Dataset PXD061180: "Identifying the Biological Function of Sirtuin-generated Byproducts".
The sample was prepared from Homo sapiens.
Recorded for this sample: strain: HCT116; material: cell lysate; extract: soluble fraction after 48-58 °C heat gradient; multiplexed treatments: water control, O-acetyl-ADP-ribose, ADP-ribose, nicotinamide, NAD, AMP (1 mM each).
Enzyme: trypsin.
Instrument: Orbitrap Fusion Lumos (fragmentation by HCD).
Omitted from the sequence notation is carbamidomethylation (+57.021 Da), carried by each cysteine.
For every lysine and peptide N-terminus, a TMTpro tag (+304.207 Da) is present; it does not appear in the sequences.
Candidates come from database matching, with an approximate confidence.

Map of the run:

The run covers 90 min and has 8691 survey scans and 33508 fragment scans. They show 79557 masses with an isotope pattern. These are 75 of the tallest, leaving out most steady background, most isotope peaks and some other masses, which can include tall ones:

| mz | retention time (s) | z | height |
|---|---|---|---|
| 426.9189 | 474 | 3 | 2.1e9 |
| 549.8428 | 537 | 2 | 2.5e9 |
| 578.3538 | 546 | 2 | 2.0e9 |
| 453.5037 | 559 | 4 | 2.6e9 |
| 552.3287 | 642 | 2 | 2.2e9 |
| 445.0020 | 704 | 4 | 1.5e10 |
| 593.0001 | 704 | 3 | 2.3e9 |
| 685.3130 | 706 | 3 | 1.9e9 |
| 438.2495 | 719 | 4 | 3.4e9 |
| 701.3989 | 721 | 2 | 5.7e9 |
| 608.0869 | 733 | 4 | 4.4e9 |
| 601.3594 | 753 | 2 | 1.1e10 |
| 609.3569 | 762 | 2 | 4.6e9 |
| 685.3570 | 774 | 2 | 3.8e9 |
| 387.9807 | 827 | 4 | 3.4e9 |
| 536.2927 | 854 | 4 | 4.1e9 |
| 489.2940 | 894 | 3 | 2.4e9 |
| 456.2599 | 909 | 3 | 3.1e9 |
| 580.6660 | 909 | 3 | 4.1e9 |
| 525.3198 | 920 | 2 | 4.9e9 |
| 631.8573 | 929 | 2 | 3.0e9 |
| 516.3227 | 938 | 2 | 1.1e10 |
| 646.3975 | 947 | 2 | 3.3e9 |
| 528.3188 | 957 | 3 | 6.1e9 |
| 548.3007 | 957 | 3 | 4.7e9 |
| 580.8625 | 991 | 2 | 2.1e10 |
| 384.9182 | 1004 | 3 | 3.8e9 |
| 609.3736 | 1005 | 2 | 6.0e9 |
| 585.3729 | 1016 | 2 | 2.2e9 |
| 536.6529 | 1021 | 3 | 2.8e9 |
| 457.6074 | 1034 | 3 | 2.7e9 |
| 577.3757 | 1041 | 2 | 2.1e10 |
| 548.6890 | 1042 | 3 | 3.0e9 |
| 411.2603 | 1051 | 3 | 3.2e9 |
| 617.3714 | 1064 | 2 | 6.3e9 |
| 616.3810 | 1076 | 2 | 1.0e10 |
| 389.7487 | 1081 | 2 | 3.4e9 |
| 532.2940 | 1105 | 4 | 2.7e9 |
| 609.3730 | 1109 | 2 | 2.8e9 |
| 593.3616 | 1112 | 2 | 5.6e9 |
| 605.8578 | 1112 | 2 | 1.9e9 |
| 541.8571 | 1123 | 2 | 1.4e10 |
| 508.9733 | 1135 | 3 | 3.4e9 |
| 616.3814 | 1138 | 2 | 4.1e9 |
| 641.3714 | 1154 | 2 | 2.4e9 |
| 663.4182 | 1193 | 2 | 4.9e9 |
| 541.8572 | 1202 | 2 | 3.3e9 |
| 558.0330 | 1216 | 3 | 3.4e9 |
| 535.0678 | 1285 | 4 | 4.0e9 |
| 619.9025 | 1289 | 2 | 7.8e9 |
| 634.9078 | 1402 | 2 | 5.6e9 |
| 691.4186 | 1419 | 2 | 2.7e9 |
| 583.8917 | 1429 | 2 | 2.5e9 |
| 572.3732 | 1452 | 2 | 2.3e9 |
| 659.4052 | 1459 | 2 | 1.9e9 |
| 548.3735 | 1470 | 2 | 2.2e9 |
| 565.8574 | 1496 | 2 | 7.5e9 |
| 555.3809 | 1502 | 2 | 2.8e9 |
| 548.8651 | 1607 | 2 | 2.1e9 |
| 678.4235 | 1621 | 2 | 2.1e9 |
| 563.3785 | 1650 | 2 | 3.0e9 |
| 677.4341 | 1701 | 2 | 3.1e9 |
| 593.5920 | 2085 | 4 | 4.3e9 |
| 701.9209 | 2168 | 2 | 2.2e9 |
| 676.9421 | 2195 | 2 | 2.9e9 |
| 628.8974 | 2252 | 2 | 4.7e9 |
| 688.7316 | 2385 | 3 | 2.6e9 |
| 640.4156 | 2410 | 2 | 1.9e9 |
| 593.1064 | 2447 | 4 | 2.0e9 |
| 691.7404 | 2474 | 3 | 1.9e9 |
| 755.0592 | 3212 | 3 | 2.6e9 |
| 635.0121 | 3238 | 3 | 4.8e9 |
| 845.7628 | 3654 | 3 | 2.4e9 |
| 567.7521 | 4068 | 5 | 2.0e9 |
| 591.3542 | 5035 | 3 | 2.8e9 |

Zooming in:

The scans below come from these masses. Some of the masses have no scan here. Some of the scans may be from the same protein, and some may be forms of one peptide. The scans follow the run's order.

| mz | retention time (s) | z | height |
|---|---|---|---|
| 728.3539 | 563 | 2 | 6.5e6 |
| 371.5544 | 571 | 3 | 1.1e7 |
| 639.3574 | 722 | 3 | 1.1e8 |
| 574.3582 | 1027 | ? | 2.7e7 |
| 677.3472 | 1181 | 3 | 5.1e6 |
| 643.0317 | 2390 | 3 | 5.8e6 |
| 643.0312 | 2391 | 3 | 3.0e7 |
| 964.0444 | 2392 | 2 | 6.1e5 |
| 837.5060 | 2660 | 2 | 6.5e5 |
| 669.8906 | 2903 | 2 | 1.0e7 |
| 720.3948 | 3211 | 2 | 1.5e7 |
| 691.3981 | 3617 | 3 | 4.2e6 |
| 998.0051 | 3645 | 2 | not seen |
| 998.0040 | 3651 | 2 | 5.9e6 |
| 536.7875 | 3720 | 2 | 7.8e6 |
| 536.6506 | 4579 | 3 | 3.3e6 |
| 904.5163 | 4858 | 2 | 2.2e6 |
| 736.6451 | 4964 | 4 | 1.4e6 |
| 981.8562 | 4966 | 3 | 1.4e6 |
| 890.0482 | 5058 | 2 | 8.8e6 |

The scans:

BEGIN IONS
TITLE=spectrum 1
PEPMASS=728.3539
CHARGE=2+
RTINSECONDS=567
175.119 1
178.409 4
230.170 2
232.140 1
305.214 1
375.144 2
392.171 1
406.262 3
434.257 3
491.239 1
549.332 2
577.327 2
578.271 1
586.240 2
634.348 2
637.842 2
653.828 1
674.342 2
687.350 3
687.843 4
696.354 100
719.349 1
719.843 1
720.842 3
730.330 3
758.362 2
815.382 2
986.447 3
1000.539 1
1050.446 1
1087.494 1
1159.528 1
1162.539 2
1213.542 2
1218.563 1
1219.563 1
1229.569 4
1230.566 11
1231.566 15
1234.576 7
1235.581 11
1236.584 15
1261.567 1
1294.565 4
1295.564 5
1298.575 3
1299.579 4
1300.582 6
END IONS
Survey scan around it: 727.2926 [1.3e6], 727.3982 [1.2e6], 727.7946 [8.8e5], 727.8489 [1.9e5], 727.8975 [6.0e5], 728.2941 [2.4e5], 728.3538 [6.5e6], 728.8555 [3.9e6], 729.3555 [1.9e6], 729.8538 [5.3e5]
Leading candidate: TGNGPM[Oxidation]SVCGR (strong)
Source protein: Double-stranded RNA-binding protein Staufen homolog 1 (STAU1, O95793)
Ion assignments: y1 at 175.119, y2 at 232.140, cleaved tag at 305.214, y3-NH3 at 375.144, y3 at 392.171, b1 at 406.262, y4 at 491.239, a3 at 549.332, b3 at 577.327, y5 at 578.271, b4 at 634.348, prec-CH4SO 2+ at 696.354, prec-H2O 2+ at 719.349, prec-NH3 2+ at 719.843, y7-CH4SO at 758.362, y8-CH4SO at 815.382, y10-CH4SO at 986.447, b8-CH4SO at 1000.539, y10 at 1050.446

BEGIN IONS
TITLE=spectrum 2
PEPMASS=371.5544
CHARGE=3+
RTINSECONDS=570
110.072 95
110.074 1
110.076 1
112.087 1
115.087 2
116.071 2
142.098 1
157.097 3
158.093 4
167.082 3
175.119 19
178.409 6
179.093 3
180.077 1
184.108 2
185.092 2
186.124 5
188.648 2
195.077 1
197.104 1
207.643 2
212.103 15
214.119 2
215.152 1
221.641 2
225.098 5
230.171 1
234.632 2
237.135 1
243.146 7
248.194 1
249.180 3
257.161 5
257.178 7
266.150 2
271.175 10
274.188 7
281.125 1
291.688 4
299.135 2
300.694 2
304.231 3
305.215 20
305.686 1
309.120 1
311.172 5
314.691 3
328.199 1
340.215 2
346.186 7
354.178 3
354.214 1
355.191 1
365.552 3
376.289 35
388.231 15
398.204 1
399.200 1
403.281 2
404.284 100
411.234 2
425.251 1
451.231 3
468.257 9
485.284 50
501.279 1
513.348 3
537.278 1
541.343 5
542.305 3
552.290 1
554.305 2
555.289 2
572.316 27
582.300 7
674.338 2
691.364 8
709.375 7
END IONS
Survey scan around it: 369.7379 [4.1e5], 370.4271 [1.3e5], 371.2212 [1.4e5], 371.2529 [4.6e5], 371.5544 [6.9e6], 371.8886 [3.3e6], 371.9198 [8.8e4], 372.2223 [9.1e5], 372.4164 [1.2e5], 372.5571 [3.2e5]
Leading candidate: VHSPNVR (very strong)
Source protein: AMP deaminase 2 (AMPD2, Q01433)
Ion assignments: H immonium at 110.072, R-NH3 immonium at 112.087, internal-SP-CO at 157.097, y1-NH3 at 158.093, internal-SP-H2O at 167.082, y1 at 175.119, internal-PN-CO at 184.108, internal-SP at 185.092, internal-NV-CO at 186.124, internal-HS-CO at 197.104, internal-PN at 212.103, internal-NV at 214.119, internal-HS at 225.098, y4-NH3 2+ at 234.632, y4 2+ at 243.146, y2-NH3 at 257.161, b2 2+ at 271.175, y2 at 274.188, internal-SPN-H2O at 281.125, internal-SPN at 299.135, cleaved tag at 305.215, b3-H2O 2+ at 305.686, internal-PNV at 311.172, b3 2+ at 314.691, y6-H2O 2+ at 346.186, b4-H2O 2+ at 354.214, y6 2+ at 355.191, prec-H2O 3+ at 365.552, a1 at 376.289, y3 at 388.231, internal-SPNV at 398.204, b1 at 404.284, b5-H2O 2+ at 411.234, y4-NH3 at 468.257, y4 at 485.284, a2 at 513.348, b2 at 541.343, y5-H2O at 554.305, y5-NH3 at 555.289, y5 at 572.316, y6-H2O at 691.364, y6 at 709.375

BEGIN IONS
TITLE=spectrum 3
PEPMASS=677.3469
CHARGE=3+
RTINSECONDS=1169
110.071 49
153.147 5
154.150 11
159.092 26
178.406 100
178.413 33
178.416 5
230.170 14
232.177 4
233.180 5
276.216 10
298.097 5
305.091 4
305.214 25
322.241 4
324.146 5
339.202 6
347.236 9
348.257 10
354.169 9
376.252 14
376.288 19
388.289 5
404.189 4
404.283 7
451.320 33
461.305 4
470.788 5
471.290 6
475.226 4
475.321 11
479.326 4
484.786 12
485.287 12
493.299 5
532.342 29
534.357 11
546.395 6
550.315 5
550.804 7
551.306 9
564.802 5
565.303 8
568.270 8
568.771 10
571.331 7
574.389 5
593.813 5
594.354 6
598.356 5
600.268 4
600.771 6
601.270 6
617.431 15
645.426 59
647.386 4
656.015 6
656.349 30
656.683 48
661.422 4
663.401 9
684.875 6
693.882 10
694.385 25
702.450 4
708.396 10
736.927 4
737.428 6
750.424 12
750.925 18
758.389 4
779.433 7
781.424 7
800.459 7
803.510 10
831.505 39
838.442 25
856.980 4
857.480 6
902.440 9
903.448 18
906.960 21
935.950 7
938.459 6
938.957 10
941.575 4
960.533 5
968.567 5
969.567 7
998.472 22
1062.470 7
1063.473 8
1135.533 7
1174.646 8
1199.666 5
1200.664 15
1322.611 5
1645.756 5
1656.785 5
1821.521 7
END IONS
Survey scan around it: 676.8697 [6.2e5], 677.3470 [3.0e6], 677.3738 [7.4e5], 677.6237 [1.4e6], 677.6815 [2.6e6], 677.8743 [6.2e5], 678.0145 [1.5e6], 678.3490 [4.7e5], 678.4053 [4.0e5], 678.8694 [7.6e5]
Leading candidate: AVGIWHCGSCM[Oxidation]K (very strong)
Source protein: Large ribosomal subunit protein eL43 (RPL37A, P61513)
Ion assignments: H immonium at 110.071, W immonium at 159.092, internal-CGS at 305.091, cleaved tag at 305.214, a1 at 348.257, b1 at 376.252, y1 at 451.320, b2 at 475.321, b6 2+ at 484.786, b6 2+ isotope at 485.287, b3 at 532.342, y2-CH4SO at 534.357, b7 2+ at 564.802, y7-CH4SO 2+ at 568.270, y7-CH4SO 2+ isotope at 568.771, y2 at 598.356, y7 2+ at 600.268, y7 2+ isotope at 600.771, y7 2+ 2nd isotope at 601.270, a4 at 617.431, b4 at 645.426, prec-CH4SO 3+ at 656.015, y3-CH4SO at 694.385, y3 at 758.389, y4-CH4SO at 781.424, a5 at 803.510, b5 at 831.505, y5-CH4SO at 838.442, y5 at 902.440, b6 at 968.567, y6-CH4SO at 998.472, y6 at 1062.470, y6 isotope at 1063.473, y7-CH4SO at 1135.533

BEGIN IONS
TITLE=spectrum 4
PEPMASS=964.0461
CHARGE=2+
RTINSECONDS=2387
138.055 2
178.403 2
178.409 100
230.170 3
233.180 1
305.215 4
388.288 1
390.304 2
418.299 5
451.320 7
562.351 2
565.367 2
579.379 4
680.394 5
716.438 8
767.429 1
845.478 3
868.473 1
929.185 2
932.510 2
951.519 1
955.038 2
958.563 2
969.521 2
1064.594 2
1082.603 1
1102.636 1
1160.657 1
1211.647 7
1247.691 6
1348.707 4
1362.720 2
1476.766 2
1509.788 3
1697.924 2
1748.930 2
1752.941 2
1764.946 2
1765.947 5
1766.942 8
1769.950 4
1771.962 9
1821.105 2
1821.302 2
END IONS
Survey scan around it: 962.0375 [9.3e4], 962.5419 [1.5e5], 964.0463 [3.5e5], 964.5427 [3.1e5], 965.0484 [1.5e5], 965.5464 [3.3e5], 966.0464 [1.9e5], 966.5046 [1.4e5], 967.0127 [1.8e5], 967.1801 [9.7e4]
Leading candidate: LFDSTTLEHQK (very strong)
Source protein: Eukaryotic translation initiation factor 3 subunit I (EIF3I, Q13347)
Ion assignments: cleaved tag at 305.215, a1 at 390.304, b1 at 418.299, y1 at 451.320, y2-NH3 at 562.351, b2 at 565.367, y2 at 579.379, b3 at 680.394, y3 at 716.438, b4 at 767.429, y4 at 845.478, b5 at 868.473, b6-H2O at 951.519, prec-H2O 2+ at 955.038, y5 at 958.563, b6 at 969.521, b7-H2O at 1064.594, b7 at 1082.603, y7 at 1160.657, b8 at 1211.647, y8 at 1247.691, b9 at 1348.707, y9 at 1362.720, b10 at 1476.766, y10 at 1509.788

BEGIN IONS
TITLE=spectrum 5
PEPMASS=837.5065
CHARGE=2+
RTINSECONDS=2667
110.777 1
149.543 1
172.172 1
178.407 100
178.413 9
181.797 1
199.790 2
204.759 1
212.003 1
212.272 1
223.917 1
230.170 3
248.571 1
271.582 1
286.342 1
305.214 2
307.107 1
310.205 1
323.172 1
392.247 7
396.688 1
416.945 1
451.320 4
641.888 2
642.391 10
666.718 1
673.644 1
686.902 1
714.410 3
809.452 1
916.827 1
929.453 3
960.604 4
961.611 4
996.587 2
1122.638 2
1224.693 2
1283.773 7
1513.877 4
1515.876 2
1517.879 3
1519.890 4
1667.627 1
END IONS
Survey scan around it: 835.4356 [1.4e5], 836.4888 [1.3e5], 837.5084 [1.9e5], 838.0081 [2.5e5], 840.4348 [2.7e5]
Leading candidate: not identified

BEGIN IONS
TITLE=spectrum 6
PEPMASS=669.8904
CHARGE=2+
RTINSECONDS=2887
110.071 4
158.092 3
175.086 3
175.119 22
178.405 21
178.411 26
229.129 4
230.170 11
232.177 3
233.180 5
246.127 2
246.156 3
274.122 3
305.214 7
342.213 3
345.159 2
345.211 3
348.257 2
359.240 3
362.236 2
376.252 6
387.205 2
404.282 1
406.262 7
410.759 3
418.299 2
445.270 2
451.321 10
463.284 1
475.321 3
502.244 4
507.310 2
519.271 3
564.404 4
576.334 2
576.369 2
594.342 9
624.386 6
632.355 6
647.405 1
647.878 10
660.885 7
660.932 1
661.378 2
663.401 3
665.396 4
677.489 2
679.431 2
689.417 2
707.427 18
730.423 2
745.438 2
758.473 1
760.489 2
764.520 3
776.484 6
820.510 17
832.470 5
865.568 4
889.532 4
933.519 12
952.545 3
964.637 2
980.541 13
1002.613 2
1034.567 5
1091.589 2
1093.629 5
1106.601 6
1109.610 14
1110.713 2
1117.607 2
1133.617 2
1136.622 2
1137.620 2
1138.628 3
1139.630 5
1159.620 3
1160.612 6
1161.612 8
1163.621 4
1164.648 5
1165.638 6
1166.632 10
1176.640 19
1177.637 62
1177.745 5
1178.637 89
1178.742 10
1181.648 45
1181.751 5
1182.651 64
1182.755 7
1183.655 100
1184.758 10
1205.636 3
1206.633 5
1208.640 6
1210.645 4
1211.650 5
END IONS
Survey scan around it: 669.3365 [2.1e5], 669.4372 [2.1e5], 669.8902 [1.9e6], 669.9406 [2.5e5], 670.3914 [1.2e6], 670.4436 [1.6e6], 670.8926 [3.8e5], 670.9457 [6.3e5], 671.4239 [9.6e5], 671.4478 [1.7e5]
Leading candidate: TTSILCLAR (very strong)
Source protein: Replication factor C subunit 2 (RFC2, P35250)
Ion assignments: y1-NH3 at 158.092, y1 at 175.119, y2-NH3 at 229.129, y2 at 246.156, cleaved tag at 305.214, y3-NH3 at 342.213, y3 at 359.240, b1 at 406.262, y4-NH3 at 502.244, b2 at 507.310, y4 at 519.271, b3-H2O at 576.334, b3 at 594.342, y5 at 632.355, prec-H2O 2+ at 660.885, prec-NH3 2+ at 661.378, a4 at 679.431, b4-H2O at 689.417, b4 at 707.427, y6 at 745.438, b5 at 820.510, y7 at 832.470, y8 at 933.519, a6 at 952.545, b6 at 980.541, b7 at 1093.629

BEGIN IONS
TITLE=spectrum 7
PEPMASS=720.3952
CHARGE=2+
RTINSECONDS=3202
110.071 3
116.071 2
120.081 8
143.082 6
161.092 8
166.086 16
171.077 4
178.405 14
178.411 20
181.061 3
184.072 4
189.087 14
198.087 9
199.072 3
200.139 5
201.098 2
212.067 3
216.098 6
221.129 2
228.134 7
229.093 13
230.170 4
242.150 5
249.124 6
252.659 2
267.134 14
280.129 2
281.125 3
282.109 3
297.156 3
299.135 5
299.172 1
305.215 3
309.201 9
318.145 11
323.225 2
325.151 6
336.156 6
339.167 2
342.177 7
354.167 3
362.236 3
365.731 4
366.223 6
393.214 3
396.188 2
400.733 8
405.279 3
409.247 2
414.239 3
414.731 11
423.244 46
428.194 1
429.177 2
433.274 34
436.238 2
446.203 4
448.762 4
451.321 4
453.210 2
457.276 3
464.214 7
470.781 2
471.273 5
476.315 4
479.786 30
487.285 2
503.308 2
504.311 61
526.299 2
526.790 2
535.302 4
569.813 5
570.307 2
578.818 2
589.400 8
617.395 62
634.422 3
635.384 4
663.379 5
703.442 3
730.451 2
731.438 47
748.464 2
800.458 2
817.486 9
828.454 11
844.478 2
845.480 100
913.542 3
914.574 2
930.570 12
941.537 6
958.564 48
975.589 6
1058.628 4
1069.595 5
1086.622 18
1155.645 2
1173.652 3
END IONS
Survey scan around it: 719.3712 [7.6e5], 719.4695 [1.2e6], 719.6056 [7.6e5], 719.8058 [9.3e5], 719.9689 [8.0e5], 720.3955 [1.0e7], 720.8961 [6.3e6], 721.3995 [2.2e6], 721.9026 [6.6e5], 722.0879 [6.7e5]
Leading candidate: QALNNLQSTF (very strong)
Source protein: Replication factor C subunit 2 (RFC2, P35250)
Ion assignments: F immonium at 120.081, internal-ST-CO at 161.092, y1 at 166.086, internal-ST-H2O at 171.077, internal-ST at 189.087, internal-QS-H2O at 198.087, internal-LN-CO at 200.139, internal-NN-CO at 201.098, internal-QS at 216.098, internal-LN at 228.134, internal-NN at 229.093, internal-LQ at 242.150, y2-H2O at 249.124, y2 at 267.134, internal-ALN at 299.172, cleaved tag at 305.215, y3-H2O at 336.156, internal-LNN at 342.177, y3 at 354.167, a1 at 405.279, b1 at 433.274, y4-H2O at 464.214, a2 at 476.315, b2-NH3 at 487.285, b2 at 504.311, a3 at 589.400, b3 at 617.395, a4 at 703.442, b4 at 731.438, a5 at 817.486, b5-NH3 at 828.454, b5 at 845.480, a6 at 930.570, b6-NH3 at 941.537, b6 at 958.564, a7 at 1058.628, b7-NH3 at 1069.595, b7 at 1086.622, b8-H2O at 1155.645, b8 at 1173.652

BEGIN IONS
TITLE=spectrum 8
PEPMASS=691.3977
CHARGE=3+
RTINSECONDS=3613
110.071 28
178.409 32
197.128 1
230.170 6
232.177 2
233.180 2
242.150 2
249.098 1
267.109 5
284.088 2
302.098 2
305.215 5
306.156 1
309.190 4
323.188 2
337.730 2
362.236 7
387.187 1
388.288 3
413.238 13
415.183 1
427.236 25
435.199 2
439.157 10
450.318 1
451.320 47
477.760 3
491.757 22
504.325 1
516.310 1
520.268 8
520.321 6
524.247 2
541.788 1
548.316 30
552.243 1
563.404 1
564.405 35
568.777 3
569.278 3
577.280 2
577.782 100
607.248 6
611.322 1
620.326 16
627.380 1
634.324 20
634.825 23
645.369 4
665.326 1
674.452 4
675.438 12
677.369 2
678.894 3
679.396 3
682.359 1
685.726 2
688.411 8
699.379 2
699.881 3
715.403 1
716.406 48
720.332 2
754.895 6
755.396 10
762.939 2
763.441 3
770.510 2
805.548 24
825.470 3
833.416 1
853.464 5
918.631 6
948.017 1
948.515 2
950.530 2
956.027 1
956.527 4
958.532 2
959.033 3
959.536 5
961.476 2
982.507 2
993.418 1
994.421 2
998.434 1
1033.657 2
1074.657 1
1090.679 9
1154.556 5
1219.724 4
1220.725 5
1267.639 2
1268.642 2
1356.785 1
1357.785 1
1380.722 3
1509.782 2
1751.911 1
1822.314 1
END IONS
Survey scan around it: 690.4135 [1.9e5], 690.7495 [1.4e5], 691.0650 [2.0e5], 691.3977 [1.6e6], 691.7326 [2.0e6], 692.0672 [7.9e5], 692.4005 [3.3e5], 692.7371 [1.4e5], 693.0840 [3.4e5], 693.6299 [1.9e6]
Leading candidate: GWPAHEGDILQIK (very strong)
Source protein: WD repeat-containing protein 81 (WDR81, Q562E7)
Ion assignments: H immonium at 110.071, internal-LQ at 242.150, internal-HE-H2O at 249.098, internal-HE at 267.109, internal-EGD-H2O at 284.088, internal-EGD at 302.098, cleaved tag at 305.215, internal-PAH at 306.156, b1 at 362.236, internal-EGDI at 415.183, b5 2+ at 427.236, internal-PAHE at 435.199, internal-HEGD at 439.157, y1 at 451.320, b6 2+ at 491.757, b7 2+ at 520.268, a2 at 520.321, b2 at 548.316, y2 at 564.405, b8-H2O 2+ at 568.777, b8-H2O 2+ isotope at 569.278, b8 2+ at 577.782, internal-PAHEGD at 607.248, b9 2+ at 634.324, b9 2+ isotope at 634.825, b3 at 645.369, y3-H2O at 674.452, y3-NH3 at 675.438, y9 2+ at 678.894, y9 2+ isotope at 679.396, prec-NH3 3+ at 685.726, a4 at 688.411, b4 at 716.406, b11 2+ at 754.895, b11 2+ isotope at 755.396, y11 2+ at 762.939, y11 2+ isotope at 763.441, y4 at 805.548, a5 at 825.470, b5 at 853.464, y5 at 918.631, b6 at 982.507, y6 at 1033.657, y7 at 1090.679, b8 at 1154.556, y8 at 1219.724, y8 isotope at 1220.725, b9 at 1267.639, b9 isotope at 1268.642, y9 at 1356.785, y9 isotope at 1357.785, b10 at 1380.722

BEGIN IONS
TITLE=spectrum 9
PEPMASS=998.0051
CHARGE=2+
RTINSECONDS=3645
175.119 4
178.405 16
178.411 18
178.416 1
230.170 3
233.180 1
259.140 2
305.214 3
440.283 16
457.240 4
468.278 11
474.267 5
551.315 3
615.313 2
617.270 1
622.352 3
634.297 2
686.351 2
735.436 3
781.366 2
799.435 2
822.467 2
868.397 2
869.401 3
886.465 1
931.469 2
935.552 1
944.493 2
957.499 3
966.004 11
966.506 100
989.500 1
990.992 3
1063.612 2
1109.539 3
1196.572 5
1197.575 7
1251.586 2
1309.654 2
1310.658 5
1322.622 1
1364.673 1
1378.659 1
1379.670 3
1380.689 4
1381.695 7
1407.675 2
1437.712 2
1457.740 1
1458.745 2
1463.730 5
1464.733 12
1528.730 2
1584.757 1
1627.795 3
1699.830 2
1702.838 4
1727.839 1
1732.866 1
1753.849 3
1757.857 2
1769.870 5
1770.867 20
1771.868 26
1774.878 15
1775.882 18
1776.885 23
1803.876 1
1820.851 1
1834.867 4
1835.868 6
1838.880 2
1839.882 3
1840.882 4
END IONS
Leading candidate: YM[Oxidation]ALSLQSFCPTTR (very strong)
Source protein: AMP deaminase 2 (AMPD2, Q01433)
Ion assignments: y1 at 175.119, y2-NH3 at 259.140, cleaved tag at 305.214, a1 at 440.283, y4-NH3 at 457.240, b1 at 468.278, y4 at 474.267, b2-CH4SO at 551.315, b2 at 615.313, y5-NH3 at 617.270, b3-CH4SO at 622.352, y5 at 634.297, b3 at 686.351, b4-CH4SO at 735.436, y6 at 781.366, b4 at 799.435, b5-CH4SO at 822.467, y7 at 868.397, b5 at 886.465, b6-CH4SO at 935.552, prec-CH4SO 2+ at 966.004, b7-CH4SO at 1063.612, y9 at 1109.539, y10 at 1196.572, y11 at 1309.654, y12 at 1380.689, b10-CH4SO at 1457.740, y13-CH4SO at 1463.730

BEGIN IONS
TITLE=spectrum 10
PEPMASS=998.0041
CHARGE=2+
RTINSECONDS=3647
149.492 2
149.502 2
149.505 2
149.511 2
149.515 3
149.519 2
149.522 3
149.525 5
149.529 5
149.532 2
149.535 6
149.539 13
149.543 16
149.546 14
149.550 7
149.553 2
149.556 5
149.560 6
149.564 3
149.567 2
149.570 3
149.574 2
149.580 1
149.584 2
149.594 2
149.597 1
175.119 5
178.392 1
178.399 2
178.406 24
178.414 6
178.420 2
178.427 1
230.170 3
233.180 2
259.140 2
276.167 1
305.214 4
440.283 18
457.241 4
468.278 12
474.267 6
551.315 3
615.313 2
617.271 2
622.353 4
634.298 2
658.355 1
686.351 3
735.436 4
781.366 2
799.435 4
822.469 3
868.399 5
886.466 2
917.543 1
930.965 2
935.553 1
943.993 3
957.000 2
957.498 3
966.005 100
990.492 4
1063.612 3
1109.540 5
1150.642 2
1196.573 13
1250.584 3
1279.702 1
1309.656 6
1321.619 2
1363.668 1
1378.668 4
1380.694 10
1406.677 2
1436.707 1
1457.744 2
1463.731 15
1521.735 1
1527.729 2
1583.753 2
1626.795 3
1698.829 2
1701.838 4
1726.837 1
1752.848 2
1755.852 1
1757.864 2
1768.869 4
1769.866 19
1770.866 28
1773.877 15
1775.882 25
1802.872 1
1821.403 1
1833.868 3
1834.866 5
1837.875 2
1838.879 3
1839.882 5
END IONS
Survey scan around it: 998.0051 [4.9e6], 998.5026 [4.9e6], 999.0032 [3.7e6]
The same precursor as scan 9 and at about the same time. Recurring here: scan 9's y4, y5, y6, y7, y9, y10, y11 and y12.
Leading candidate: YM[Oxidation]ALSLQSFCPTTR (very strong)
Source protein: AMP deaminase 2 (AMPD2, Q01433)
Ion assignments: y1 at 175.119, y2-NH3 at 259.140, y2 at 276.167, cleaved tag at 305.214, a1 at 440.283, y4-NH3 at 457.241, b1 at 468.278, y4 at 474.267, b2-CH4SO at 551.315, b2 at 615.313, y5-NH3 at 617.271, b3-CH4SO at 622.353, y5 at 634.298, a3 at 658.355, b3 at 686.351, b4-CH4SO at 735.436, y6 at 781.366, b4 at 799.435, b5-CH4SO at 822.469, y7 at 868.399, b5 at 886.466, b6-CH4SO at 935.553, prec-CH4SO 2+ at 966.005, b7-CH4SO at 1063.612, y9 at 1109.540, b8-CH4SO at 1150.642, y10 at 1196.573, y11 at 1309.656, y12-NH3 at 1363.668, y12 at 1380.694, b10-CH4SO at 1457.744, y13-CH4SO at 1463.731, b10 at 1521.735, y13 at 1527.729, b12-H2O at 1701.838, b13-H2O at 1802.872

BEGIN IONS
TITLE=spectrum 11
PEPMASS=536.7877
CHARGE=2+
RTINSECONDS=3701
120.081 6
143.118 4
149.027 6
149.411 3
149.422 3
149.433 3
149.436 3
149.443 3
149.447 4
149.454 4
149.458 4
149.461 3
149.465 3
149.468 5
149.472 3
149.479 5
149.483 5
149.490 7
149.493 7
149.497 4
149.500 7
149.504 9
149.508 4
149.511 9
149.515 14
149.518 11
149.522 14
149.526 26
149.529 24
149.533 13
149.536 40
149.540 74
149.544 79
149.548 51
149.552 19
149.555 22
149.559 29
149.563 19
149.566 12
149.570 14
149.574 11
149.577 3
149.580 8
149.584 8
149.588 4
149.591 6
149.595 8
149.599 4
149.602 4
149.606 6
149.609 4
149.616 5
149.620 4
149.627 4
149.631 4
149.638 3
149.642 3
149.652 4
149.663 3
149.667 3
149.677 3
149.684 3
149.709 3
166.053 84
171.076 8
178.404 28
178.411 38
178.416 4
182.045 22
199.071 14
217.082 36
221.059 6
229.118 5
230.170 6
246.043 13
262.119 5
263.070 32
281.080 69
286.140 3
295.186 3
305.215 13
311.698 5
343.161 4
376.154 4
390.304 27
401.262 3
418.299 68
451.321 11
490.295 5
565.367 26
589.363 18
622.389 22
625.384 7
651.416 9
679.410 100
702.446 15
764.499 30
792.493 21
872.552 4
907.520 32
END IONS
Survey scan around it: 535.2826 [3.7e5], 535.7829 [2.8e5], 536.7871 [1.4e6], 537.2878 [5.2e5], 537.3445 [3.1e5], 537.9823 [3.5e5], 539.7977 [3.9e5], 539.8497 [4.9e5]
Leading candidate: IFGGLDM[Oxidation] (very strong)
Source protein: Acidic leucine-rich nuclear phosphoprotein 32 family member B (ANP32B, Q92688)
Ion assignments: F immonium at 120.081, y1 at 166.053, y2-CH4SO at 217.082, internal-FGG at 262.119, y2-H2O at 263.070, y2 at 281.080, internal-GLD at 286.140, cleaved tag at 305.215, internal-GGLD at 343.161, y3-H2O at 376.154, a1 at 390.304, b1 at 418.299, b2 at 565.367, b3 at 622.389, a4 at 651.416, b4 at 679.410, a5 at 764.499, b5 at 792.493, b6 at 907.520

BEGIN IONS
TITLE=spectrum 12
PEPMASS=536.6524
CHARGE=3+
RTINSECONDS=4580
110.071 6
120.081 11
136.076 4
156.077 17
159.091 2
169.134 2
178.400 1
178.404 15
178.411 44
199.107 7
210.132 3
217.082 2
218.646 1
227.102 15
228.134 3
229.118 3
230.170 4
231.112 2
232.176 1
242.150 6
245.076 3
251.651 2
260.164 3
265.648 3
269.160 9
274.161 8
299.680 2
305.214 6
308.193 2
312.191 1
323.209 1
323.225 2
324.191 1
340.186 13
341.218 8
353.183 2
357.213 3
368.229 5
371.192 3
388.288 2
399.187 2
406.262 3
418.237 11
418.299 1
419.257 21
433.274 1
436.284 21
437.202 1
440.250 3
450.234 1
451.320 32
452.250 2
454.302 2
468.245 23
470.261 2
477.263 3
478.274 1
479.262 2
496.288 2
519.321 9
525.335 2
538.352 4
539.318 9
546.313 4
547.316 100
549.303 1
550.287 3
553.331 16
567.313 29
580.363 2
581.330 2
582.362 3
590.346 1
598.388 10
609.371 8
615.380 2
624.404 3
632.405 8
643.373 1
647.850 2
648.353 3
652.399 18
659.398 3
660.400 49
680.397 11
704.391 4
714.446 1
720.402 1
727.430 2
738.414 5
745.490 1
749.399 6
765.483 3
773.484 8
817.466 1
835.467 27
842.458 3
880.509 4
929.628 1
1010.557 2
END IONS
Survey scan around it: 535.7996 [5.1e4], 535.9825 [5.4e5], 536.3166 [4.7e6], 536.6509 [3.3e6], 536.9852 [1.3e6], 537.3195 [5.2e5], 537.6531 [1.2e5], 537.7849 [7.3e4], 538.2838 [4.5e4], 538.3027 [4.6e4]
Leading candidate: NQLLPELQVIH (very strong)
Source protein: Importin-11 (IPO11, Q9UI26)
Ion assignments: H immonium at 110.071, y1 at 156.077, y2 at 269.160, cleaved tag at 305.214, internal-LPE at 340.186, internal-LQV at 341.218, internal-ELQ-H2O at 353.183, y3 at 368.229, internal-ELQ at 371.192, y7 2+ at 418.237, b1 at 419.257, internal-LQVI at 454.302, internal-PELQ at 468.245, internal-ELQV at 470.261, y4-H2O at 478.274, y4-NH3 at 479.262, y4 at 496.288, a2 at 519.321, b2 at 547.316, internal-PELQV at 567.313, y5 at 609.371, a3 at 632.405, b3-NH3 at 643.373, b3 at 660.400, internal-PELQVI at 680.397, y6-H2O at 720.402, y6 at 738.414, a4 at 745.490, b4 at 773.484, y7 at 835.467

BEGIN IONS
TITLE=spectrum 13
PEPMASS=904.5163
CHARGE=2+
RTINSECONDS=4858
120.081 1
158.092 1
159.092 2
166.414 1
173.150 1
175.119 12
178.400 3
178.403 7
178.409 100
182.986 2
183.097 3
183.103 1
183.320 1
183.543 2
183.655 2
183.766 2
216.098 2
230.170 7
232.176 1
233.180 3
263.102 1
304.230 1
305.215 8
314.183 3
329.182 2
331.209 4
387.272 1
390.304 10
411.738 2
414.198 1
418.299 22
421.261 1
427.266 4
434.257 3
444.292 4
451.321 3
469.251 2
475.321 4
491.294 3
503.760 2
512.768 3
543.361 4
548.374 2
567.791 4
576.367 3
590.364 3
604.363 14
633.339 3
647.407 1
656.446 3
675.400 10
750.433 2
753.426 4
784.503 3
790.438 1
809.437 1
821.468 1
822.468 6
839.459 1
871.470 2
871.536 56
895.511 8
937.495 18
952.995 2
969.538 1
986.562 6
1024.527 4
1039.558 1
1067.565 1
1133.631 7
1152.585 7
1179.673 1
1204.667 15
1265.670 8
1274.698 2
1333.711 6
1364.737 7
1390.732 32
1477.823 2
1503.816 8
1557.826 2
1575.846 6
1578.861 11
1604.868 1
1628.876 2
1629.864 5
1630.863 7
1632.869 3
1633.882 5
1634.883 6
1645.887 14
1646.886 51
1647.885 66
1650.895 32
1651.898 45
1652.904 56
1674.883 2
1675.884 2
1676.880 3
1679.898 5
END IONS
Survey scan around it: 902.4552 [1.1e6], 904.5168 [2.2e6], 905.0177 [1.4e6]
Leading candidate: LGEAFDSQLVIGVR (very strong)
Source protein: Cullin-5 (CUL5, Q93034)
Ion assignments: F immonium at 120.081, y1-NH3 at 158.092, y1 at 175.119, cleaved tag at 305.215, y3-NH3 at 314.183, internal-SQL at 329.182, y3 at 331.209, a1 at 390.304, b1 at 418.299, y4-NH3 at 427.266, y4 at 444.292, b2 at 475.321, y5 at 543.361, a3 at 576.367, b3 at 604.363, a4 at 647.407, y6 at 656.446, b4 at 675.400, y7 at 784.503, b5 at 822.468, y8 at 871.536, prec-H2O 2+ at 895.511, b6 at 937.495, y9-NH3 at 969.538, y9 at 986.562, b7 at 1024.527, y10 at 1133.631, b8 at 1152.585, y11 at 1204.667, b9 at 1265.670, y12 at 1333.711, b10 at 1364.737, y13 at 1390.732, b11 at 1477.823

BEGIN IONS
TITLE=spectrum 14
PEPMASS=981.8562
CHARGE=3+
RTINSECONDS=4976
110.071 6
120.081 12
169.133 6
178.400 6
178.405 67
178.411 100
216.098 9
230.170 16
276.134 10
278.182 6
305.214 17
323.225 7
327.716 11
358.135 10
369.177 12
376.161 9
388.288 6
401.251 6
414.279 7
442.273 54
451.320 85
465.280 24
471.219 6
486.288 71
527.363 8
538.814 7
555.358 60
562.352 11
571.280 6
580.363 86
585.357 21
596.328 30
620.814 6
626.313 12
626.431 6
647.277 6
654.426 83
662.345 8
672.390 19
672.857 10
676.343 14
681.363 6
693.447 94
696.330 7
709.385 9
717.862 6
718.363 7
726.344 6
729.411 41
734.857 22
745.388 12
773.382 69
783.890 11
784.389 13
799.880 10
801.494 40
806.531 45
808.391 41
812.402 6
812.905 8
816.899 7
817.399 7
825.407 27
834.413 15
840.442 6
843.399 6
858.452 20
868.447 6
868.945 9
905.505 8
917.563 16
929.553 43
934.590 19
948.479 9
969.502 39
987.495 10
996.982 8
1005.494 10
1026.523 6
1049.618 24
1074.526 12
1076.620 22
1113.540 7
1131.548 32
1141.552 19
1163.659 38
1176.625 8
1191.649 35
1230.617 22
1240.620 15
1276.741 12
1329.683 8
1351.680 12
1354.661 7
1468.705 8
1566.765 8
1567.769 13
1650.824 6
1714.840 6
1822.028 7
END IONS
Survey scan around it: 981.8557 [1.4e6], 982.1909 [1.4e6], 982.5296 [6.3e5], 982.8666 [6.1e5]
Leading candidate: HIVFQFDCTNTLNDQLLEK (very strong)
Source protein: Coatomer subunit gamma-2 (COPG2, Q9UBF2)
Ion assignments: H immonium at 110.071, F immonium at 120.081, internal-TN at 216.098, internal-FQ at 276.134, b2 2+ at 278.182, cleaved tag at 305.214, b3 2+ at 327.716, internal-NDQ at 358.135, b4 2+ at 401.251, a1 at 414.279, b1 at 442.273, y1 at 451.320, b5 2+ at 465.280, internal-LNDQ at 471.219, a2 at 527.363, b6 2+ at 538.814, b2 at 555.358, y2-H2O at 562.352, y2 at 580.363, b7 2+ at 596.328, a3 at 626.431, b3 at 654.426, b8 2+ at 676.343, y3 at 693.447, b9-H2O 2+ at 717.862, b9-H2O 2+ isotope at 718.363, b10 2+ at 783.890, b10 2+ isotope at 784.389, b4 at 801.494, y4 at 806.531, b11-H2O 2+ at 825.407, b11 2+ at 834.413, y12-NH3 2+ at 868.447, y12-NH3 2+ isotope at 868.945, y5-NH3 at 917.563, b5 at 929.553, y5 at 934.590, b14-NH3 2+ at 996.982, b14 2+ at 1005.494, y6 at 1049.618, b6 at 1076.620, y7 at 1163.659, b7 at 1191.649, y8 at 1276.741, b8 at 1351.680, b10 at 1566.765, b10 isotope at 1567.769

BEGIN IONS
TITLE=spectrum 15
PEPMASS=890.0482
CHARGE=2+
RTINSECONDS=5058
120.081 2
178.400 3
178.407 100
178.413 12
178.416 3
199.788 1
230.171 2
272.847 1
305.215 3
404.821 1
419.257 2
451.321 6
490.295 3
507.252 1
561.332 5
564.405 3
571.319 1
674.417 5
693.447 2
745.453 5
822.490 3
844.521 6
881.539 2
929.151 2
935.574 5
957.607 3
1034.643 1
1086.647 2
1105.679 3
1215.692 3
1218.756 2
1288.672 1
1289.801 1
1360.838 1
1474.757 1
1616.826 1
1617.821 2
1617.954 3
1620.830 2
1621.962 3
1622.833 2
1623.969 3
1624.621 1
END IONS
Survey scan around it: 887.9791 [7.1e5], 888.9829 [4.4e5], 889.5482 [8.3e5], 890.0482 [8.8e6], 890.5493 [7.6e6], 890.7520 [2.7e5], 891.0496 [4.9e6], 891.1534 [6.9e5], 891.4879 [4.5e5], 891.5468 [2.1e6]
Leading candidate: NAAIAVLEELK (very strong)
Source protein: Double-stranded RNA-binding protein Staufen homolog 1 (STAU1, O95793)
Ion assignments: cleaved tag at 305.215, b1 at 419.257, y1 at 451.321, b2 at 490.295, b3 at 561.332, y2 at 564.405, b4 at 674.417, y3 at 693.447, b5 at 745.453, y4 at 822.490, b6 at 844.521, prec-NH3 2+ at 881.539, y5 at 935.574, b7 at 957.607, y6 at 1034.643, b8 at 1086.647, y7 at 1105.679, b9 at 1215.692, y8 at 1218.756, y9 at 1289.801, y10 at 1360.838

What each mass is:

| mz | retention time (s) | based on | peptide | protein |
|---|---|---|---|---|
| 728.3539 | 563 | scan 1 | TGNGPM[Oxidation]SVCGR | STAU1 |
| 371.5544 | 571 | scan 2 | VHSPNVR | AMPD2 |
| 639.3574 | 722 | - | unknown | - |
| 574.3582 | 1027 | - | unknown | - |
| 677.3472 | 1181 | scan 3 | AVGIWHCGSCM[Oxidation]K | RPL37A |
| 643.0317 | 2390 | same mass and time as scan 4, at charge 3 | LFDSTTLEHQK | EIF3I |
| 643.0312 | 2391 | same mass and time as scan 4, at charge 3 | LFDSTTLEHQK | EIF3I |
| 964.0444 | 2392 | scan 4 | LFDSTTLEHQK | EIF3I |
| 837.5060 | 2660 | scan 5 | unknown | - |
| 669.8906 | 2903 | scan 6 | TTSILCLAR | RFC2 |
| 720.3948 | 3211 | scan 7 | QALNNLQSTF | RFC2 |
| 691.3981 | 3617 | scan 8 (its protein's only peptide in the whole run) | GWPAHEGDILQIK | WDR81 (rests on one peptide) |
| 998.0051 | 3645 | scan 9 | YM[Oxidation]ALSLQSFCPTTR | AMPD2 |
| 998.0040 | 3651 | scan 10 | YM[Oxidation]ALSLQSFCPTTR | AMPD2 |
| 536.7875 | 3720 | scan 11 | IFGGLDM[Oxidation] | ANP32B |
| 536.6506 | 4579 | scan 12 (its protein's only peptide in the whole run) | NQLLPELQVIH | IPO11 (rests on one peptide) |
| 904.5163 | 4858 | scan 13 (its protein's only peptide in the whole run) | LGEAFDSQLVIGVR | CUL5 (rests on one peptide) |
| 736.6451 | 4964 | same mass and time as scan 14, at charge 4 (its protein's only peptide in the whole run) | HIVFQFDCTNTLNDQLLEK | COPG2 (rests on one peptide) |
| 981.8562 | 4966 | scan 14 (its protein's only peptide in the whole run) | HIVFQFDCTNTLNDQLLEK | COPG2 (rests on one peptide) |
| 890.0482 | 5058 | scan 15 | NAAIAVLEELK | STAU1 |

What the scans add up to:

- Scans 1 and 15: 2 peptides of Double-stranded RNA-binding protein Staufen homolog 1 (STAU1, O95793). These scans cover residues 240-250 and 566-576 of its 577 residues.
- Scans 2, 9 and 10: 2 peptides of AMP deaminase 2 (AMPD2, Q01433). These scans cover residues 200-213 and 509-515 of its 825 residues.
- Scans 6 and 7: 2 peptides of Replication factor C subunit 2 (RFC2, P35250). These scans cover residues 83-91 and 231-240 of its 354 residues.